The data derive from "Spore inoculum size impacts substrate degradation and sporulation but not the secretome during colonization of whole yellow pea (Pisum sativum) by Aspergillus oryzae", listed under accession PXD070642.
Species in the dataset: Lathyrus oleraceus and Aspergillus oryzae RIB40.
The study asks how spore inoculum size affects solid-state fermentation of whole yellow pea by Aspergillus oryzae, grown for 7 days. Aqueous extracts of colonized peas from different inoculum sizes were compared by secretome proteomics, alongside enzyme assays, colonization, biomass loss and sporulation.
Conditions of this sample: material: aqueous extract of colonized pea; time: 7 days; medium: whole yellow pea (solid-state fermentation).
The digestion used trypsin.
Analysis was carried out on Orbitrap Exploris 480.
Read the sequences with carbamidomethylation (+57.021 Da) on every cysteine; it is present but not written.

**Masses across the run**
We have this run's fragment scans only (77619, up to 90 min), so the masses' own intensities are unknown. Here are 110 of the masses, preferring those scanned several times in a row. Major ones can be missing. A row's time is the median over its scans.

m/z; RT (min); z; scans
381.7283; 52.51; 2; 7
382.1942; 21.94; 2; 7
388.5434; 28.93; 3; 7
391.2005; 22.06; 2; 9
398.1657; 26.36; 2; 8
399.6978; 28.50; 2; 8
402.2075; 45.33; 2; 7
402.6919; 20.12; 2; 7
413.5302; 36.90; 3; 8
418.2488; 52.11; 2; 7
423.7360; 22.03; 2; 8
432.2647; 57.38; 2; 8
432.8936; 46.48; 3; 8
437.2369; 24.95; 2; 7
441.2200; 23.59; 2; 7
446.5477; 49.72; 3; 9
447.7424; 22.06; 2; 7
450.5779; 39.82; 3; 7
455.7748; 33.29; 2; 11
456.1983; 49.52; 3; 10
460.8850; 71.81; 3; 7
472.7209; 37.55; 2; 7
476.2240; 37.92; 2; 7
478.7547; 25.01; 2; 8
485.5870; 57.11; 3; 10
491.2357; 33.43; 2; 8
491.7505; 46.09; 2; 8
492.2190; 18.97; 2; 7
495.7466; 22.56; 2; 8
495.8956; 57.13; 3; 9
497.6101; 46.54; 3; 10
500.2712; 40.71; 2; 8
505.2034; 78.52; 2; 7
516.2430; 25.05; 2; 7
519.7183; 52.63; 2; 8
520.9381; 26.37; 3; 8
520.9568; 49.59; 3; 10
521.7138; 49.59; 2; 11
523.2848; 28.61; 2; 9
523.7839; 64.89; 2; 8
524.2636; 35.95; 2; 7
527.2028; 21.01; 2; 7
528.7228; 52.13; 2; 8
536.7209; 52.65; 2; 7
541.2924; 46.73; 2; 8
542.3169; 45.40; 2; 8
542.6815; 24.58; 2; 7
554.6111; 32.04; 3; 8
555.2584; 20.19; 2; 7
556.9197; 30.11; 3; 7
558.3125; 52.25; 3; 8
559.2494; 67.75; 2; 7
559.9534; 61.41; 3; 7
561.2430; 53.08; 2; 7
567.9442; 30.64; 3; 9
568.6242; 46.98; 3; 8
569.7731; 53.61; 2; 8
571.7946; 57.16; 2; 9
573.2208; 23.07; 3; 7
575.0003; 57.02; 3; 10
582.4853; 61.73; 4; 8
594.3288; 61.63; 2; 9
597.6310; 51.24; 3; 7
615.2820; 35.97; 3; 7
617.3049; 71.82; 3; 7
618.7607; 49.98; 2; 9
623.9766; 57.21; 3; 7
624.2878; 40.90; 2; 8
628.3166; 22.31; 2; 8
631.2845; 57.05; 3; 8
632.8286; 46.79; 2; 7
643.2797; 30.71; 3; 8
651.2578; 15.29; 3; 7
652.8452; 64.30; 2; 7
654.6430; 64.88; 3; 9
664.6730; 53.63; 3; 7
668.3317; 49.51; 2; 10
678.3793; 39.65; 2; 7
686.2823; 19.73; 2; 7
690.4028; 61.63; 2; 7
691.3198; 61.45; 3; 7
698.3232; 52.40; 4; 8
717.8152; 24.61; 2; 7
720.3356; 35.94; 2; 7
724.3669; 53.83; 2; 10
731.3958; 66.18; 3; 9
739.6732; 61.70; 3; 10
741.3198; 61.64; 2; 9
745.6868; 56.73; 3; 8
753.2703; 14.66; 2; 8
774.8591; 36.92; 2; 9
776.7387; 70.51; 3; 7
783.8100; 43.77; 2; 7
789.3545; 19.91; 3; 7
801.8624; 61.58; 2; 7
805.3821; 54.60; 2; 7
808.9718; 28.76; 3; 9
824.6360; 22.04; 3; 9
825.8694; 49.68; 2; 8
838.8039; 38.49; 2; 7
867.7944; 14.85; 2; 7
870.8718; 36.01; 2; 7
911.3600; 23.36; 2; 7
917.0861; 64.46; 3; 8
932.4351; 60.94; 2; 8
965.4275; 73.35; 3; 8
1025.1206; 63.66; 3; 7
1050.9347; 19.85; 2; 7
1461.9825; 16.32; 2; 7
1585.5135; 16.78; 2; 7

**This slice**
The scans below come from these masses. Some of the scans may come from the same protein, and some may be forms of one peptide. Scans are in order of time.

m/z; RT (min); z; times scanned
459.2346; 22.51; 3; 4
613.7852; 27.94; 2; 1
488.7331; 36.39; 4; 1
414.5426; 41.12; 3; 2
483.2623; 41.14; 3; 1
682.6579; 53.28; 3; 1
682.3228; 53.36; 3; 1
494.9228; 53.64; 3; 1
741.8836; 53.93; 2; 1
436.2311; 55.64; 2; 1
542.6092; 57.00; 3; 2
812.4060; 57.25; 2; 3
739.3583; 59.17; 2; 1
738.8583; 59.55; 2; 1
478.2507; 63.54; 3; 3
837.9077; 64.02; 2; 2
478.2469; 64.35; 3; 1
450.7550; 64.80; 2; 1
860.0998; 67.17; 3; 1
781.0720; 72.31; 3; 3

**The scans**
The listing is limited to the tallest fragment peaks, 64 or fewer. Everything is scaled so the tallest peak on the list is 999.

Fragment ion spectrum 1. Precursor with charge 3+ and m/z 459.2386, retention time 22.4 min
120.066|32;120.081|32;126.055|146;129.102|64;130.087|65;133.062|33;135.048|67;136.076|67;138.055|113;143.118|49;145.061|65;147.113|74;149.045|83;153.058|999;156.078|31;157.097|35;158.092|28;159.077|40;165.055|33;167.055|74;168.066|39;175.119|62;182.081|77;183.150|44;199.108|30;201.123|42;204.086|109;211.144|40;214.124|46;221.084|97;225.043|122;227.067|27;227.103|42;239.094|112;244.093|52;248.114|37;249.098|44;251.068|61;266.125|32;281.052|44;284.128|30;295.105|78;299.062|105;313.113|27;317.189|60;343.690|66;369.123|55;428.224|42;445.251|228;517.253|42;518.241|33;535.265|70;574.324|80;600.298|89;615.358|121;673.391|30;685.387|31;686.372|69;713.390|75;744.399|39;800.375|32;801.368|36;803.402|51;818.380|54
Rank 1: QHPATPEGIQAAR
Probability: 0.99
Source protein: phosphoribosylglycinamide formyltransferase 1 (AO090011000545, Q2U085)
Peak assignments:
- y1-NH3, 158.092
- y1, 175.119
- b2-H2O, 248.114
- b2-NH3, 249.098
- b2, 266.125
- y3, 317.189
- y4-NH3, 428.224
- y4, 445.251
- b5-H2O, 517.253
- b5-NH3, 518.241
- b5, 535.265
- y6, 615.358
- y7, 744.399
- b8-H2O, 800.375
- b8, 818.380

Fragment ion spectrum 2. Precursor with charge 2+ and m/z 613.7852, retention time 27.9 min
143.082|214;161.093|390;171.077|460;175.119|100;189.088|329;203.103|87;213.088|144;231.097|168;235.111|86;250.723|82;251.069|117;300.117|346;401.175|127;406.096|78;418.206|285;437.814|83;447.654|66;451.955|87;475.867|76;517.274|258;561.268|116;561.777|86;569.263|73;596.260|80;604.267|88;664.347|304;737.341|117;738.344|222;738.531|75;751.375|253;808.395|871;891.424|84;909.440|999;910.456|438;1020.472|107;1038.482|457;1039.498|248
Rank 1: STETGSFVNER
Probability: 0.99
Source protein: DNA, SC103 (AO090103000287, Q2TYD9)
Peak assignments:
- a2, 161.093
- b2-H2O, 171.077
- y1, 175.119
- b2, 189.088
- int(TE-CO), 203.103
- int(TE-H2O), 213.088
- int(TE), 231.097
- int(SF), 235.111
- b3-H2O, 300.117
- b4-H2O, 401.175
- y3, 418.206
- y4, 517.274
- y10-H2O^2, 561.268
- y5, 664.347
- y6, 751.375
- y7, 808.395
- y8-H2O, 891.424
- y8, 909.440
- y9-H2O, 1020.472
- y9, 1038.482

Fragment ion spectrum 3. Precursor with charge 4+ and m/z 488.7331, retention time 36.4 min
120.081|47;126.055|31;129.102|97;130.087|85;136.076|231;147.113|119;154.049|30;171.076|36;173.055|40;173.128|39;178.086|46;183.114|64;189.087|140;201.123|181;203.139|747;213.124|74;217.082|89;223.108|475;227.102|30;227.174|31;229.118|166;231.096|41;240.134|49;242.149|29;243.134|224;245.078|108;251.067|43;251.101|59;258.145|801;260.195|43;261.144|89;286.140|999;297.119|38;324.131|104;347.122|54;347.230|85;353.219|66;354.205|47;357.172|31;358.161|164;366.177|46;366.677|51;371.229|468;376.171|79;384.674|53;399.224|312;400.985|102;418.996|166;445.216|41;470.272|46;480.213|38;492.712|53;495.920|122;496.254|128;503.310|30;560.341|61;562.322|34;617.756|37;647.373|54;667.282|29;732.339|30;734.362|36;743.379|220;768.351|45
Rank 1: SYSEPFRHDDASGGVSLK
Probability: 0.99
Source protein: DNA, SC003 (AO090003001320, Q2UJ84)
Peak assignments:
- imm. F, 120.081
- y1-H2O, 129.102
- y1-NH3, 130.087
- imm. Y, 136.076
- y1, 147.113
- a2, 223.108
- b2, 251.101
- y2, 260.195
- y3, 347.230
- y14^3, 495.920
- y14^3 13C, 496.254
- y5, 503.310
- y6, 560.341
- b10^2, 617.756
- y7, 647.373
- y14-H2O^2, 734.362
- y14^2, 743.379

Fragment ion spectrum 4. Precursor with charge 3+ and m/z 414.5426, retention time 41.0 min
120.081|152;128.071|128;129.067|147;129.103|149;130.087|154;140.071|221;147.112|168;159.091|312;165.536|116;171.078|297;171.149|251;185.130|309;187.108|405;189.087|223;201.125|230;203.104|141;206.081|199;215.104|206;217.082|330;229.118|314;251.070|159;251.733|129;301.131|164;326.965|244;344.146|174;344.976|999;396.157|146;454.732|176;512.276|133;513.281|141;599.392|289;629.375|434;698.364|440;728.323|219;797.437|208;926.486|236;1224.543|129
Rank 1: TDVEVWVHEK
Probability: 0.95
Source protein: DNA, SC103 (AO090103000287, Q2TYD9)
Peak assignments:
- y1-H2O, 129.103
- y1-NH3, 130.087
- y1, 147.112
- imm. W, 159.091
- a2, 189.087
- b2, 217.082
- int(DVE), 344.146
- y7-H2O^2, 454.732
- y4, 512.276
- y8^2, 513.281
- y5, 698.364
- y6, 797.437
- y7, 926.486

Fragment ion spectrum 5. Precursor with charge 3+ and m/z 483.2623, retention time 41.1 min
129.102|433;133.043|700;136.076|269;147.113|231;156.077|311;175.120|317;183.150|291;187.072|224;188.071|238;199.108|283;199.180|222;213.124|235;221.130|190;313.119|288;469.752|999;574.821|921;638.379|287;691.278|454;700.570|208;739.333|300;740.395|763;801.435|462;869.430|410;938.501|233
Rank 1: ADIPIHYHNLVR
Probability: 0.95
Source protein: phosphoribosylglycinamide formyltransferase 1 (AO090011000545, Q2U085)
Peak assignments:
- imm. Y, 136.076
- y1, 175.120
- b2, 187.072
- y7^2, 469.752
- y9^2, 574.821
- y5, 638.379
- y6, 801.435
- y7, 938.501

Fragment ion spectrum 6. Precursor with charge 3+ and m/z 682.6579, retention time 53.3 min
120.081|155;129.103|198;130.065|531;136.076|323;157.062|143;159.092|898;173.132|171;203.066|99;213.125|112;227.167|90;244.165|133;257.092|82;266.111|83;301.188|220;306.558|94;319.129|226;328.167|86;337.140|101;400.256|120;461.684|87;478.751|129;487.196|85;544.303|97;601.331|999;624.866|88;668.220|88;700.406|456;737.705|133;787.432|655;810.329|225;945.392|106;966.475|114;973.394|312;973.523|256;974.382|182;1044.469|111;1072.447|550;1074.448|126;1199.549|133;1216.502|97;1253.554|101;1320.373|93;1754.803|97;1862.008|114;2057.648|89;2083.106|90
Rank 1: NSCDHPVYVWSVGGSVGPK at M+1
Probability: 0.99
Source protein: DNA, SC003 (AO090003001320, Q2UJ84)
Peak assignments:
- y1-H2O, 129.103
- imm. Y, 136.076
- imm. W, 159.092
- y2, 244.165
- y3, 301.188
- y4, 400.256
- y10-NH3^2, 478.751
- b8^2, 487.196
- y6, 544.303
- y7, 601.331
- y8, 700.406
- y9, 787.432
- b7, 810.329
- a8, 945.392
- b8, 973.394
- y10, 973.523
- b9, 1072.447

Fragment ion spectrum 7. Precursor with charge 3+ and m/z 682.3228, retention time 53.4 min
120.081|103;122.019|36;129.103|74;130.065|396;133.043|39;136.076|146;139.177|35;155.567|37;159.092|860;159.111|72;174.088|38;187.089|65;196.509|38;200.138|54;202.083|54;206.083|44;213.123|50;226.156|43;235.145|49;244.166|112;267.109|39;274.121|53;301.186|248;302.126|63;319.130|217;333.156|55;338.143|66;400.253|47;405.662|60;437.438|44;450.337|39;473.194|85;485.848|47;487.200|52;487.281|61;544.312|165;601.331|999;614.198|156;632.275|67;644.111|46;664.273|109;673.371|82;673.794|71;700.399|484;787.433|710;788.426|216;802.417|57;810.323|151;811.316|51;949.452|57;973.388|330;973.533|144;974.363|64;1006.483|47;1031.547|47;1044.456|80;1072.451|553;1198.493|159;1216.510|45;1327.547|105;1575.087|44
Rank 1: NSCDHPVYVWSVGGSVGPK
Probability: 0.99
Source protein: DNA, SC003 (AO090003001320, Q2UJ84)
Peak assignments:
- y1-H2O, 129.103
- imm. C(cam), 133.043
- imm. Y, 136.076
- imm. W, 159.092
- a2, 174.088
- b2, 202.083
- y2-H2O, 226.156
- y5-H2O^2, 235.145
- y2, 244.166
- int(WS), 274.121
- y3, 301.186
- y4, 400.253
- b7^2, 405.662
- b8^2, 487.200
- y5, 487.281
- y6, 544.312
- y7, 601.331
- b5, 614.198
- b11-H2O^2, 664.273
- y8, 700.399
- y9, 787.433
- b7, 810.323
- b8, 973.388
- a9, 1044.456
- b9, 1072.451
- b11-H2O, 1327.547

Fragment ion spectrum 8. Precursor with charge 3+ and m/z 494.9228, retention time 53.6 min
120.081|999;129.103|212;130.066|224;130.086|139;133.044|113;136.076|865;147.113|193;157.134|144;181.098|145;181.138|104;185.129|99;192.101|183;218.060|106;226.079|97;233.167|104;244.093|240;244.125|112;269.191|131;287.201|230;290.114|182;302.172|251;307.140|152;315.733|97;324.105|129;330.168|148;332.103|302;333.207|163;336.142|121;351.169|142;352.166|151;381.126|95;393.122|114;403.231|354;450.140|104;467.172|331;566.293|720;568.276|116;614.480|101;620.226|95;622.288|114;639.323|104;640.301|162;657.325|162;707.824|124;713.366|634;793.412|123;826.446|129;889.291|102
Rank 1: NEVATAAIFYGQAK
Probability: 0.90
Source protein: Cyanate hydratase (cyn1, Q2UAX9)
Peak assignments:
- imm. F, 120.081
- y1-H2O, 129.103
- y1-NH3, 130.086
- imm. Y, 136.076
- y1, 147.113
- int(AI-CO), 157.134
- int(AI), 185.129
- b2-H2O, 226.079
- b2, 244.093
- y4, 403.231
- y5, 566.293
- b6-H2O, 568.276
- b7-NH3, 640.301
- b7, 657.325
- y6, 713.366
- y7, 826.446

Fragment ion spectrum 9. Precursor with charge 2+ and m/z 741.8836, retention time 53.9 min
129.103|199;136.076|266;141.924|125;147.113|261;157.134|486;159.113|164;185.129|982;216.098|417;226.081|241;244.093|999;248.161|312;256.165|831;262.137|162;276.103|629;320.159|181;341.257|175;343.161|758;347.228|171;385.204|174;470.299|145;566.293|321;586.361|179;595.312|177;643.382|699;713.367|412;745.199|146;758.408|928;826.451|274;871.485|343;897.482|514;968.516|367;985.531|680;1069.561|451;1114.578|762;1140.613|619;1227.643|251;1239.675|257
Same neutral mass as scan 8, at another charge and at about the same time. The peaks in common include that scan's b2, y1, y5, y6 and y7.
Rank 1: NEVATAAIFYGQAK
Probability: 0.99
Source protein: Cyanate hydratase (cyn1, Q2UAX9)
Peak assignments:
- y1-H2O, 129.103
- imm. Y, 136.076
- y1, 147.113
- int(AI-CO), 157.134
- int(AI), 185.129
- a2, 216.098
- b2-H2O, 226.081
- b2, 244.093
- int(AAI), 256.165
- b3, 343.161
- y5, 566.293
- y6, 713.367
- y7, 826.451
- y8, 897.482
- y9, 968.516
- y10, 1069.561
- y11, 1140.613
- y12, 1239.675

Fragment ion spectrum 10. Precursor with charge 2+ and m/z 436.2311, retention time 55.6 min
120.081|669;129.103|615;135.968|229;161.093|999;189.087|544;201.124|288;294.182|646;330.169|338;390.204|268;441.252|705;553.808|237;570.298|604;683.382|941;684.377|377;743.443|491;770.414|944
Rank 1: TSLEFFK
Probability: 0.99
Source protein: DNA, SC138 (AO090138000004, Q2U220)
Peak assignments:
- imm. F, 120.081
- y1-H2O, 129.103
- a2, 161.093
- b2, 189.087
- int(SL), 201.124
- y2, 294.182
- int(SLE), 330.169
- int(LEF), 390.204
- y3, 441.252
- y4, 570.298
- y5, 683.382
- y6, 770.414

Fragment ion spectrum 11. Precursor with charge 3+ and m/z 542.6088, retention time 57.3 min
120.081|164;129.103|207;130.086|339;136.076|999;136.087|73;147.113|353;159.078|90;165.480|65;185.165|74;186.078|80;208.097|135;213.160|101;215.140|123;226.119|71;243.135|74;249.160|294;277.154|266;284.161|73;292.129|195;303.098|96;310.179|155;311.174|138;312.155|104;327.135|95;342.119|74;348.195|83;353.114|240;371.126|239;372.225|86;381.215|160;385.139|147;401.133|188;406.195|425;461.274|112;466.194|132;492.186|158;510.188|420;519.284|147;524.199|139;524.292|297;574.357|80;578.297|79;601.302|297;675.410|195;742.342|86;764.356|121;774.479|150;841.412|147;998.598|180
Rank 1: LYEIVQNYGYAYK at M+2
Probability: 0.99
Source protein: Cyanate hydratase (cyn1, Q2UAX9)
Peak assignments:
- y1-H2O, 129.103
- y1-NH3, 130.086
- imm. Y, 136.076
- y1, 147.113
- int(IV-CO), 185.165
- int(IV), 213.160
- int(EI-CO), 215.140
- int(EI), 243.135
- a2, 249.160
- b2, 277.154
- int(GYA), 292.129
- y2, 310.179
- y3, 381.215
- b3, 406.195
- b4, 519.284
- y5, 601.302
- y6, 764.356

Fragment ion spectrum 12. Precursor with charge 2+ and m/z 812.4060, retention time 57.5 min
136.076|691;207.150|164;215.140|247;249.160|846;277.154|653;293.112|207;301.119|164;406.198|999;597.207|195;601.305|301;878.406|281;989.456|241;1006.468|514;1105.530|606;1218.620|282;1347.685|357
Rank 1: LYEIVQNYGYAYK
Probability: 0.99
Source protein: Cyanate hydratase (cyn1, Q2UAX9)
Peak assignments:
- imm. Y, 136.076
- a2, 249.160
- b2, 277.154
- int(YE), 293.112
- b3, 406.198
- y5, 601.305
- y7, 878.406
- y8, 1006.468
- y9, 1105.530
- y10, 1218.620

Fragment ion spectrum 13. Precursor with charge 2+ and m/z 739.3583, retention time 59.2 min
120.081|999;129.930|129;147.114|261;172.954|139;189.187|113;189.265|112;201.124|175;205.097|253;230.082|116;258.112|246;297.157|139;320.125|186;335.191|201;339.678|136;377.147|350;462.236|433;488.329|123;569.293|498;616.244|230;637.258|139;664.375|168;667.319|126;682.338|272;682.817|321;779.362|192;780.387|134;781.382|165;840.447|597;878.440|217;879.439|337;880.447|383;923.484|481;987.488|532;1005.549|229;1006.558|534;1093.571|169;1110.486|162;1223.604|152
Rank 1: FGDGIM(+15.99)SAISFSTK at M+1
Probability: 0.99
Source protein: Cyanate hydratase (cyn1, Q2UAX9)
Peak assignments:
- imm. F, 120.081
- y1, 147.114
- int(IS), 201.124
- b2, 205.097
- b3, 320.125
- y3, 335.191
- b4, 377.147
- y5, 569.293
- b6, 637.258
- y6-H2O, 664.375
- y8, 840.447
- y9-CH4SO, 923.484
- y9, 987.488

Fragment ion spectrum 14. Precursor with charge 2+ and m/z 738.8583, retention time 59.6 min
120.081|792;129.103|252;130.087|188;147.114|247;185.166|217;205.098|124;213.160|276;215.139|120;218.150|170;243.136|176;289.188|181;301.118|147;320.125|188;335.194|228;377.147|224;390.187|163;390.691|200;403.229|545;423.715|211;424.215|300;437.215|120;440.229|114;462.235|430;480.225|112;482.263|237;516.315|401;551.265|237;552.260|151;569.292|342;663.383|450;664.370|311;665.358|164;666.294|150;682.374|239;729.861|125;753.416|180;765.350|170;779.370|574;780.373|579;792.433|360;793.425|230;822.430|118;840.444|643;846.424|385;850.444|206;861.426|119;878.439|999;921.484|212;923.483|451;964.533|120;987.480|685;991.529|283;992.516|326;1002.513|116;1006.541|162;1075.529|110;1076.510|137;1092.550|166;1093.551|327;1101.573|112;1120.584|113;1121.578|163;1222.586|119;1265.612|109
Rank 1: FGDGIM(+15.99)SAISFSTK
Probability: 0.99
Source protein: Cyanate hydratase (cyn1, Q2UAX9)
Peak assignments:
- imm. F, 120.081
- y1-H2O, 129.103
- y1-NH3, 130.087
- y1, 147.114
- b2, 205.098
- b3, 320.125
- y3, 335.194
- b4, 377.147
- y4, 482.263
- y5-NH3, 552.260
- y5, 569.292
- y6-H2O, 664.370
- y6-NH3, 665.358
- y6, 682.374
- precursor-H2O^2, 729.861
- y7, 753.416
- y8-H2O, 822.430
- y8, 840.444
- y9-CH4SO, 923.483
- y9, 987.480
Apparently also in the isolation window: LGEHNIDVLEGNEQFINAAK, charge 3, m/z 737.70; its peaks: y2 218.150, y3 289.188, y4 403.229, b4 437.215, y5 516.315, y6 663.383, b7 779.370, b8 878.439, b9 991.529

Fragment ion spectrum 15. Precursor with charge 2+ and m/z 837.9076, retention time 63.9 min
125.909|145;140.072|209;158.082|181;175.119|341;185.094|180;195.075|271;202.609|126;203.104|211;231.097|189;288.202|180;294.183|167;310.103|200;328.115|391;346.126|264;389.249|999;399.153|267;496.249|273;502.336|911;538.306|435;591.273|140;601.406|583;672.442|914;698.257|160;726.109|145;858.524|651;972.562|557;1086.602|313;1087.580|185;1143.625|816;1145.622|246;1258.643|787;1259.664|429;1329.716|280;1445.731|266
Rank 1: ETDADGNNWAVITLR
Probability: 0.99
Source protein: Cyanate hydratase (cyn1, Q2UAX9)
Peak assignments:
- y1, 175.119
- a2, 203.104
- b2, 231.097
- y2, 288.202
- b3-H2O, 328.115
- b3, 346.126
- y3, 389.249
- b4-H2O, 399.153
- y4, 502.336
- y5, 601.406
- y6, 672.442
- y7, 858.524
- y8, 972.562
- y9, 1086.602
- y10, 1143.625
- y11, 1258.643
- y12, 1329.716

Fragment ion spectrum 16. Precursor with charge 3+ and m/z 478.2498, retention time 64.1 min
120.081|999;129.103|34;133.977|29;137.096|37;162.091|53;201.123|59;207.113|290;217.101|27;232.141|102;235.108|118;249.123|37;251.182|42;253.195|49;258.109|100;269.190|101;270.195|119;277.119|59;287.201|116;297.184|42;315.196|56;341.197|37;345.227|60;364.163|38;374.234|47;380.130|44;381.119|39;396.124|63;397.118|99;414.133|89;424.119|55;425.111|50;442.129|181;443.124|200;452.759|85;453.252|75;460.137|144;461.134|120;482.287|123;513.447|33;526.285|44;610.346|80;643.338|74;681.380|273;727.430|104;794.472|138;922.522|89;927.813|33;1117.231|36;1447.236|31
Rank 1: FSFEQIAQHIGR
Probability: 0.99
Source protein: Cyanate hydratase (cyn1, Q2UAX9)
Peak assignments:
- imm. F, 120.081
- a2, 207.113
- b2-H2O, 217.101
- y2, 232.141
- b2, 235.108
- int(FE-CO), 249.123
- int(EQ), 258.109
- int(FE), 277.119
- y6^2, 341.197
- y3, 345.227
- b3-H2O, 364.163
- y8-NH3^2, 453.252
- y4, 482.287
- y9^2, 526.285
- y5, 610.346
- y11^2, 643.338
- y6, 681.380
- y7, 794.472
- y8, 922.522

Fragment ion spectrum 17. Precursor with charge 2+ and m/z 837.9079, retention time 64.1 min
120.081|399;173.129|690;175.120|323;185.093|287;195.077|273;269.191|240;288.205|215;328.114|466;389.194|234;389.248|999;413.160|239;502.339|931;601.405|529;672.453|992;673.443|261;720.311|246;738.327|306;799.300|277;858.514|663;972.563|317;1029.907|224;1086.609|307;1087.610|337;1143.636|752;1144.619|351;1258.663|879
The same precursor as scan 15 and at about the same time. The peaks in common include that scan's y4, y5, y6, y7, y8, y9, y10 and y11.
Rank 1: ETDADGNNWAVITLR
Probability: 0.99
Source protein: Cyanate hydratase (cyn1, Q2UAX9)
Peak assignments:
- y1, 175.120
- y2, 288.205
- b3-H2O, 328.114
- y3, 389.248
- y4, 502.339
- y5, 601.405
- y6, 672.453
- b8-H2O, 799.300
- y7, 858.514
- y8, 972.563
- y9, 1086.609
- y9 13C, 1087.610
- y10, 1143.636
- y11, 1258.663

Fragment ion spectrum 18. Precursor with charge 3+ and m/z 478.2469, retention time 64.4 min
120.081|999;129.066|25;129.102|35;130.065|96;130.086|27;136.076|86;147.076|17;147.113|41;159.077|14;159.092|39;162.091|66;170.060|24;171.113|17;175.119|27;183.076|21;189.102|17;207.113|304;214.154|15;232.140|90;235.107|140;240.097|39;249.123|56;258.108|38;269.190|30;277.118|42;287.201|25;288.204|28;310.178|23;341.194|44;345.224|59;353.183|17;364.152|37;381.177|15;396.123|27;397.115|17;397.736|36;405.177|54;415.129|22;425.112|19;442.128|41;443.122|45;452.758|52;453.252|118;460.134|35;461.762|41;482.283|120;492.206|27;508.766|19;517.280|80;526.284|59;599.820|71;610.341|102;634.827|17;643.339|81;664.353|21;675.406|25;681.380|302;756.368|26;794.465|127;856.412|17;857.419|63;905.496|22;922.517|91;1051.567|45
Same precursor as scan 16 and at about the same time. The peaks in common include that scan's y4, y5, y6, y6^2, y7, y8, y9^2 and y11^2.
Rank 1: FSFEQIAQHIGR
Probability: 0.99
Source protein: Cyanate hydratase (cyn1, Q2UAX9)
Peak assignments:
- imm. F, 120.081
- int(IG), 171.113
- y1, 175.119
- a2, 207.113
- y2, 232.140
- b2, 235.107
- int(EQ-H2O), 240.097
- int(FE-CO), 249.123
- int(EQ), 258.108
- int(FE), 277.118
- y6^2, 341.194
- y3, 345.224
- int(SFE), 364.152
- y7^2, 397.736
- int(FEQ), 405.177
- y8-NH3^2, 453.252
- y8^2, 461.762
- y4, 482.283
- int(SFEQ), 492.206
- y9-H2O^2, 517.280
- y9^2, 526.284
- y10^2, 599.820
- y5, 610.341
- y11-NH3^2, 634.827
- y11^2, 643.339
- y6-NH3, 664.353
- y6, 681.380
- y7, 794.465
- y8-NH3, 905.496
- y8, 922.517
- y9, 1051.567

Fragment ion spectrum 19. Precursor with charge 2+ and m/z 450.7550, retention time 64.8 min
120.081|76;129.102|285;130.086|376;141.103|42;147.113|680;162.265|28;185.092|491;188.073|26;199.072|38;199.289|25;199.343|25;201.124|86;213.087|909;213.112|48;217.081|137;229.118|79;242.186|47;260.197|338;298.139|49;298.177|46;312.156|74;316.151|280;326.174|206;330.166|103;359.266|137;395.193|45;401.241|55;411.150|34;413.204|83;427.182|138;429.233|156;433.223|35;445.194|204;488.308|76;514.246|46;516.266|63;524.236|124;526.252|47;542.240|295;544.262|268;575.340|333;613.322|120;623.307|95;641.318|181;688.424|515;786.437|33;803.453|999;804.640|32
Rank 1: (-17.03)-QTLSEVIK
Probability: 0.55
Other candidates: (-17.03)-QTLSEIVK [0.20]
The peaks leave doubt about the order of one residue pair.
Peak assignments under the best match:
- y1-H2O, 129.102
- y1-NH3, 130.086
- y1, 147.113
- a2, 185.092
- int(SE-H2O), 199.072
- int(LS), 201.124
- b2, 213.087
- int(SE), 217.081
- int(EV), 229.118
- y2-H2O, 242.186
- y2, 260.197
- int(SEV-H2O), 298.139
- a3, 298.177
- int(LSE-H2O), 312.156
- int(SEV), 316.151
- b3, 326.174
- int(LSE), 330.166
- y3, 359.266
- b4-H2O, 395.193
- b4, 413.204
- int(LSEV), 429.233
- y4, 488.308
- b5-H2O, 524.236
- b5, 542.240
- y5, 575.340
- a6, 613.322
- b6-H2O, 623.307
- b6, 641.318
- y6, 688.424

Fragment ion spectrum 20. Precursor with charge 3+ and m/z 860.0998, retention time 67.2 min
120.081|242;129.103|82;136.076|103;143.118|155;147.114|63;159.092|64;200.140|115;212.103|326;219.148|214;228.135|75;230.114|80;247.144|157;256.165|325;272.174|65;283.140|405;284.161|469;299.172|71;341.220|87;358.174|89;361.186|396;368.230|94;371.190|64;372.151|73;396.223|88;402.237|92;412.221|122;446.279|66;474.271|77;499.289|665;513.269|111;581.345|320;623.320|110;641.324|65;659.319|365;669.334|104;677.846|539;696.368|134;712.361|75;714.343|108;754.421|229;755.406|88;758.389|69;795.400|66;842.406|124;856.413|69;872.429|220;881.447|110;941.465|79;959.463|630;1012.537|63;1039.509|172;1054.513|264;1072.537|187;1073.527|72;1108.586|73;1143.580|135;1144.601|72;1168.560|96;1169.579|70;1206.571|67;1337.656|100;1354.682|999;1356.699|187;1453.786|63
Rank 1: (+42.01)-AGIQTQLDQGAVPNAISNVCPPGTK
Probability: 0.99
Source protein: DNA, SC103 (AO090103000287, Q2TYD9)
Peak assignments:
- y1-H2O, 129.103
- y1, 147.114
- int(PN), 212.103
- int(GAV), 228.135
- int(QT), 230.114
- a3, 256.165
- int(PNA), 283.140
- b3, 284.161
- int(GIQ), 299.172
- int(QTQ), 358.174
- y7-NH3^2, 371.190
- int(DQGA), 372.151
- int(PNAI), 396.223
- y4, 402.237
- b4, 412.221
- y5, 499.289
- b5, 513.269
- b6-H2O, 623.320
- b6, 641.324
- y6, 659.319
- y13-NH3^2, 669.334
- y13^2, 677.846
- b7, 754.421
- y7, 758.389
- y8, 872.429
- y9-H2O, 941.465
- y9, 959.463
- b10, 1054.513
- y10, 1072.537
- y11, 1143.580
- y13-NH3, 1337.656
- y13, 1354.682

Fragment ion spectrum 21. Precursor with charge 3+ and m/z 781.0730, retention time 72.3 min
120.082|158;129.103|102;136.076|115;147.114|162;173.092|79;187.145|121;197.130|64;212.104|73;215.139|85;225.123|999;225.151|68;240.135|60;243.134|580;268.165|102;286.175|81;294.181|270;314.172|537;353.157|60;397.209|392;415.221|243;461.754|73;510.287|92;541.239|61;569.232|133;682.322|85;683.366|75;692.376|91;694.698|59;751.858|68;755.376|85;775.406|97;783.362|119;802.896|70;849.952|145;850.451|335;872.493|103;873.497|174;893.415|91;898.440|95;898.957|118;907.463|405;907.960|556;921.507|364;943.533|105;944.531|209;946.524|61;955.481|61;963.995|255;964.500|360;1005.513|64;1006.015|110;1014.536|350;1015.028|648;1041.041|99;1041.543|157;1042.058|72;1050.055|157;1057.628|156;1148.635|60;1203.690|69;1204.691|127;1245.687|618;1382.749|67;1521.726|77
Rank 1: (+42.01)-SLATLDTSQHPNLPSASATLFK
Probability: 0.99
Source protein: Cyanate hydratase (cyn1, Q2UAX9)
Peak assignments:
- imm. F, 120.082
- y1-H2O, 129.103
- y1, 147.114
- int(AT), 173.092
- int(PN), 212.104
- a2, 215.139
- b2-H2O, 225.123
- b2, 243.134
- a3, 286.175
- y2, 294.181
- b3, 314.172
- int(SQH), 353.157
- b4-H2O, 397.209
- b4, 415.221
- b5-H2O, 510.287
- y13-NH3^2, 683.366
- precursor-NH3^3, 775.406
- b15^2, 802.896
- y16^2, 849.952
- y17-NH3^2, 898.957
- y17^2, 907.463
- y17^2 13C, 907.960
- y9, 921.507
- y18-NH3^2, 955.481
- y18^2, 963.995
- y18^2 13C, 964.500
- y19-H2O^2, 1005.513
- y19-NH3^2, 1006.015
- y19^2, 1014.536
- y20-H2O^2, 1041.041
- y20-NH3^2, 1041.543
- y20^2, 1050.055
- y11, 1148.635
- y12, 1245.687
- y13, 1382.749

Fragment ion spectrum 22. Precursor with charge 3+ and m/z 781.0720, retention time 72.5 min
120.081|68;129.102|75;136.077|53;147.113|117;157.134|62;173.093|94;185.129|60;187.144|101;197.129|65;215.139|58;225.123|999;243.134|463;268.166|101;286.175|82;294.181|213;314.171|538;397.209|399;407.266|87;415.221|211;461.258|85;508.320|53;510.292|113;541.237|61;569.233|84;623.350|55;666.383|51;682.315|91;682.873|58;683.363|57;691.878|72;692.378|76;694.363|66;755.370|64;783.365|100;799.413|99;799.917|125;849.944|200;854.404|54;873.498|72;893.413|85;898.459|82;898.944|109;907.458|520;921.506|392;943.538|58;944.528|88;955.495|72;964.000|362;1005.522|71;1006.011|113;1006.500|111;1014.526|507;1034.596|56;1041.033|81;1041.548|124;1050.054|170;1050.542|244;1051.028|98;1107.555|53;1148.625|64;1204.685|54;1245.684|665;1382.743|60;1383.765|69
Same precursor as scan 21 and at about the same time. Recurring here: that scan's y9, y11, y12, y13, y16^2, y17^2, y18^2 and y19^2.
Rank 1: (+42.01)-SLATLDTSQHPNLPSASATLFK
Probability: 0.99
Source protein: Cyanate hydratase (cyn1, Q2UAX9)
Peak assignments:
- imm. F, 120.081
- y1-H2O, 129.102
- y1, 147.113
- int(LA-CO), 157.134
- int(AT), 173.093
- int(LA), 185.129
- a2, 215.139
- b2-H2O, 225.123
- b2, 243.134
- a3, 286.175
- y2, 294.181
- b3, 314.171
- b4-H2O, 397.209
- y3, 407.266
- b4, 415.221
- y9^2, 461.258
- b5-H2O, 510.292
- y12^2, 623.350
- y6, 666.383
- y13-H2O^2, 682.873
- y13-NH3^2, 683.363
- y13^2, 691.878
- y13^2 13C, 692.378
- y16^2, 849.944
- y17-H2O^2, 898.459
- y17-NH3^2, 898.944
- y17^2, 907.458
- y9, 921.506
- y18-NH3^2, 955.495
- y18^2, 964.000
- y19-H2O^2, 1005.522
- y19-NH3^2, 1006.011
- y19^2, 1014.526
- y10, 1034.596
- y20-H2O^2, 1041.033
- y11, 1148.625
- y12, 1245.684
- y13, 1382.743

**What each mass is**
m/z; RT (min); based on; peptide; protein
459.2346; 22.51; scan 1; QHPATPEGIQAAR; phosphoribosylglycinamide formyltransferase 1 (Q2U085)
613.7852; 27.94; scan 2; STETGSFVNER; DNA, SC103 (Q2TYD9)
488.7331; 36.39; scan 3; SYSEPFRHDDASGGVSLK; DNA, SC003 (Q2UJ84)
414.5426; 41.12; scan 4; TDVEVWVHEK; DNA, SC103 (Q2TYD9)
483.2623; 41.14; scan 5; ADIPIHYHNLVR; phosphoribosylglycinamide formyltransferase 1 (Q2U085)
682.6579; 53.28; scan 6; NSCDHPVYVWSVGGSVGPK at M+1; DNA, SC003 (Q2UJ84)
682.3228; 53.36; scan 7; NSCDHPVYVWSVGGSVGPK; DNA, SC003 (Q2UJ84)
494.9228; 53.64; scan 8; NEVATAAIFYGQAK; cyn1
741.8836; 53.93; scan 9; NEVATAAIFYGQAK; cyn1
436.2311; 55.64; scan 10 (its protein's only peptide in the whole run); TSLEFFK; DNA, SC138 (Q2U220) (rests on one peptide)
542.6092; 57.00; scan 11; LYEIVQNYGYAYK at M+2; cyn1
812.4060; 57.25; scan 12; LYEIVQNYGYAYK; cyn1
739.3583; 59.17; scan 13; FGDGIM(+15.99)SAISFSTK at M+1; cyn1
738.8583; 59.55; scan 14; FGDGIM(+15.99)SAISFSTK; cyn1
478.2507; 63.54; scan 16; FSFEQIAQHIGR; cyn1
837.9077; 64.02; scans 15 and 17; ETDADGNNWAVITLR; cyn1
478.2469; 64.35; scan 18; FSFEQIAQHIGR; cyn1
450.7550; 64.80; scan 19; (-17.03)-QTLSEVIK (uncertain); -
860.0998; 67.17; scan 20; (+42.01)-AGIQTQLDQGAVPNAISNVCPPGTK; DNA, SC103 (Q2TYD9)
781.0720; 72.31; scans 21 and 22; (+42.01)-SLATLDTSQHPNLPSASATLFK; cyn1

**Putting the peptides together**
- Scans 1 and 5: 2 peptides of phosphoribosylglycinamide formyltransferase 1 (AO090011000545, Q2U085). These scans cover residues 53-64 and 68-80 of its 153 residues.
- Scans 2, 4 and 20: 3 peptides of DNA, SC103 (AO090103000287, Q2TYD9). These scans cover residues 2-26, 52-62 and 150-159 of its 294 residues.
- Scans 3, 6 and 7: 2 peptides of DNA, SC003 (AO090003001320, Q2UJ84). These scans cover residues 25-43 and 51-68 of its 154 residues.
- Scans 8, 9, 11, 12, 13, 14, 15, 16, 17, 18, 21 and 22: 6 peptides of Cyanate hydratase (cyn1, Q2UAX9). These scans cover residues 2-23, 30-55, 101-113, 120-133 and 137-151 of its 160 residues.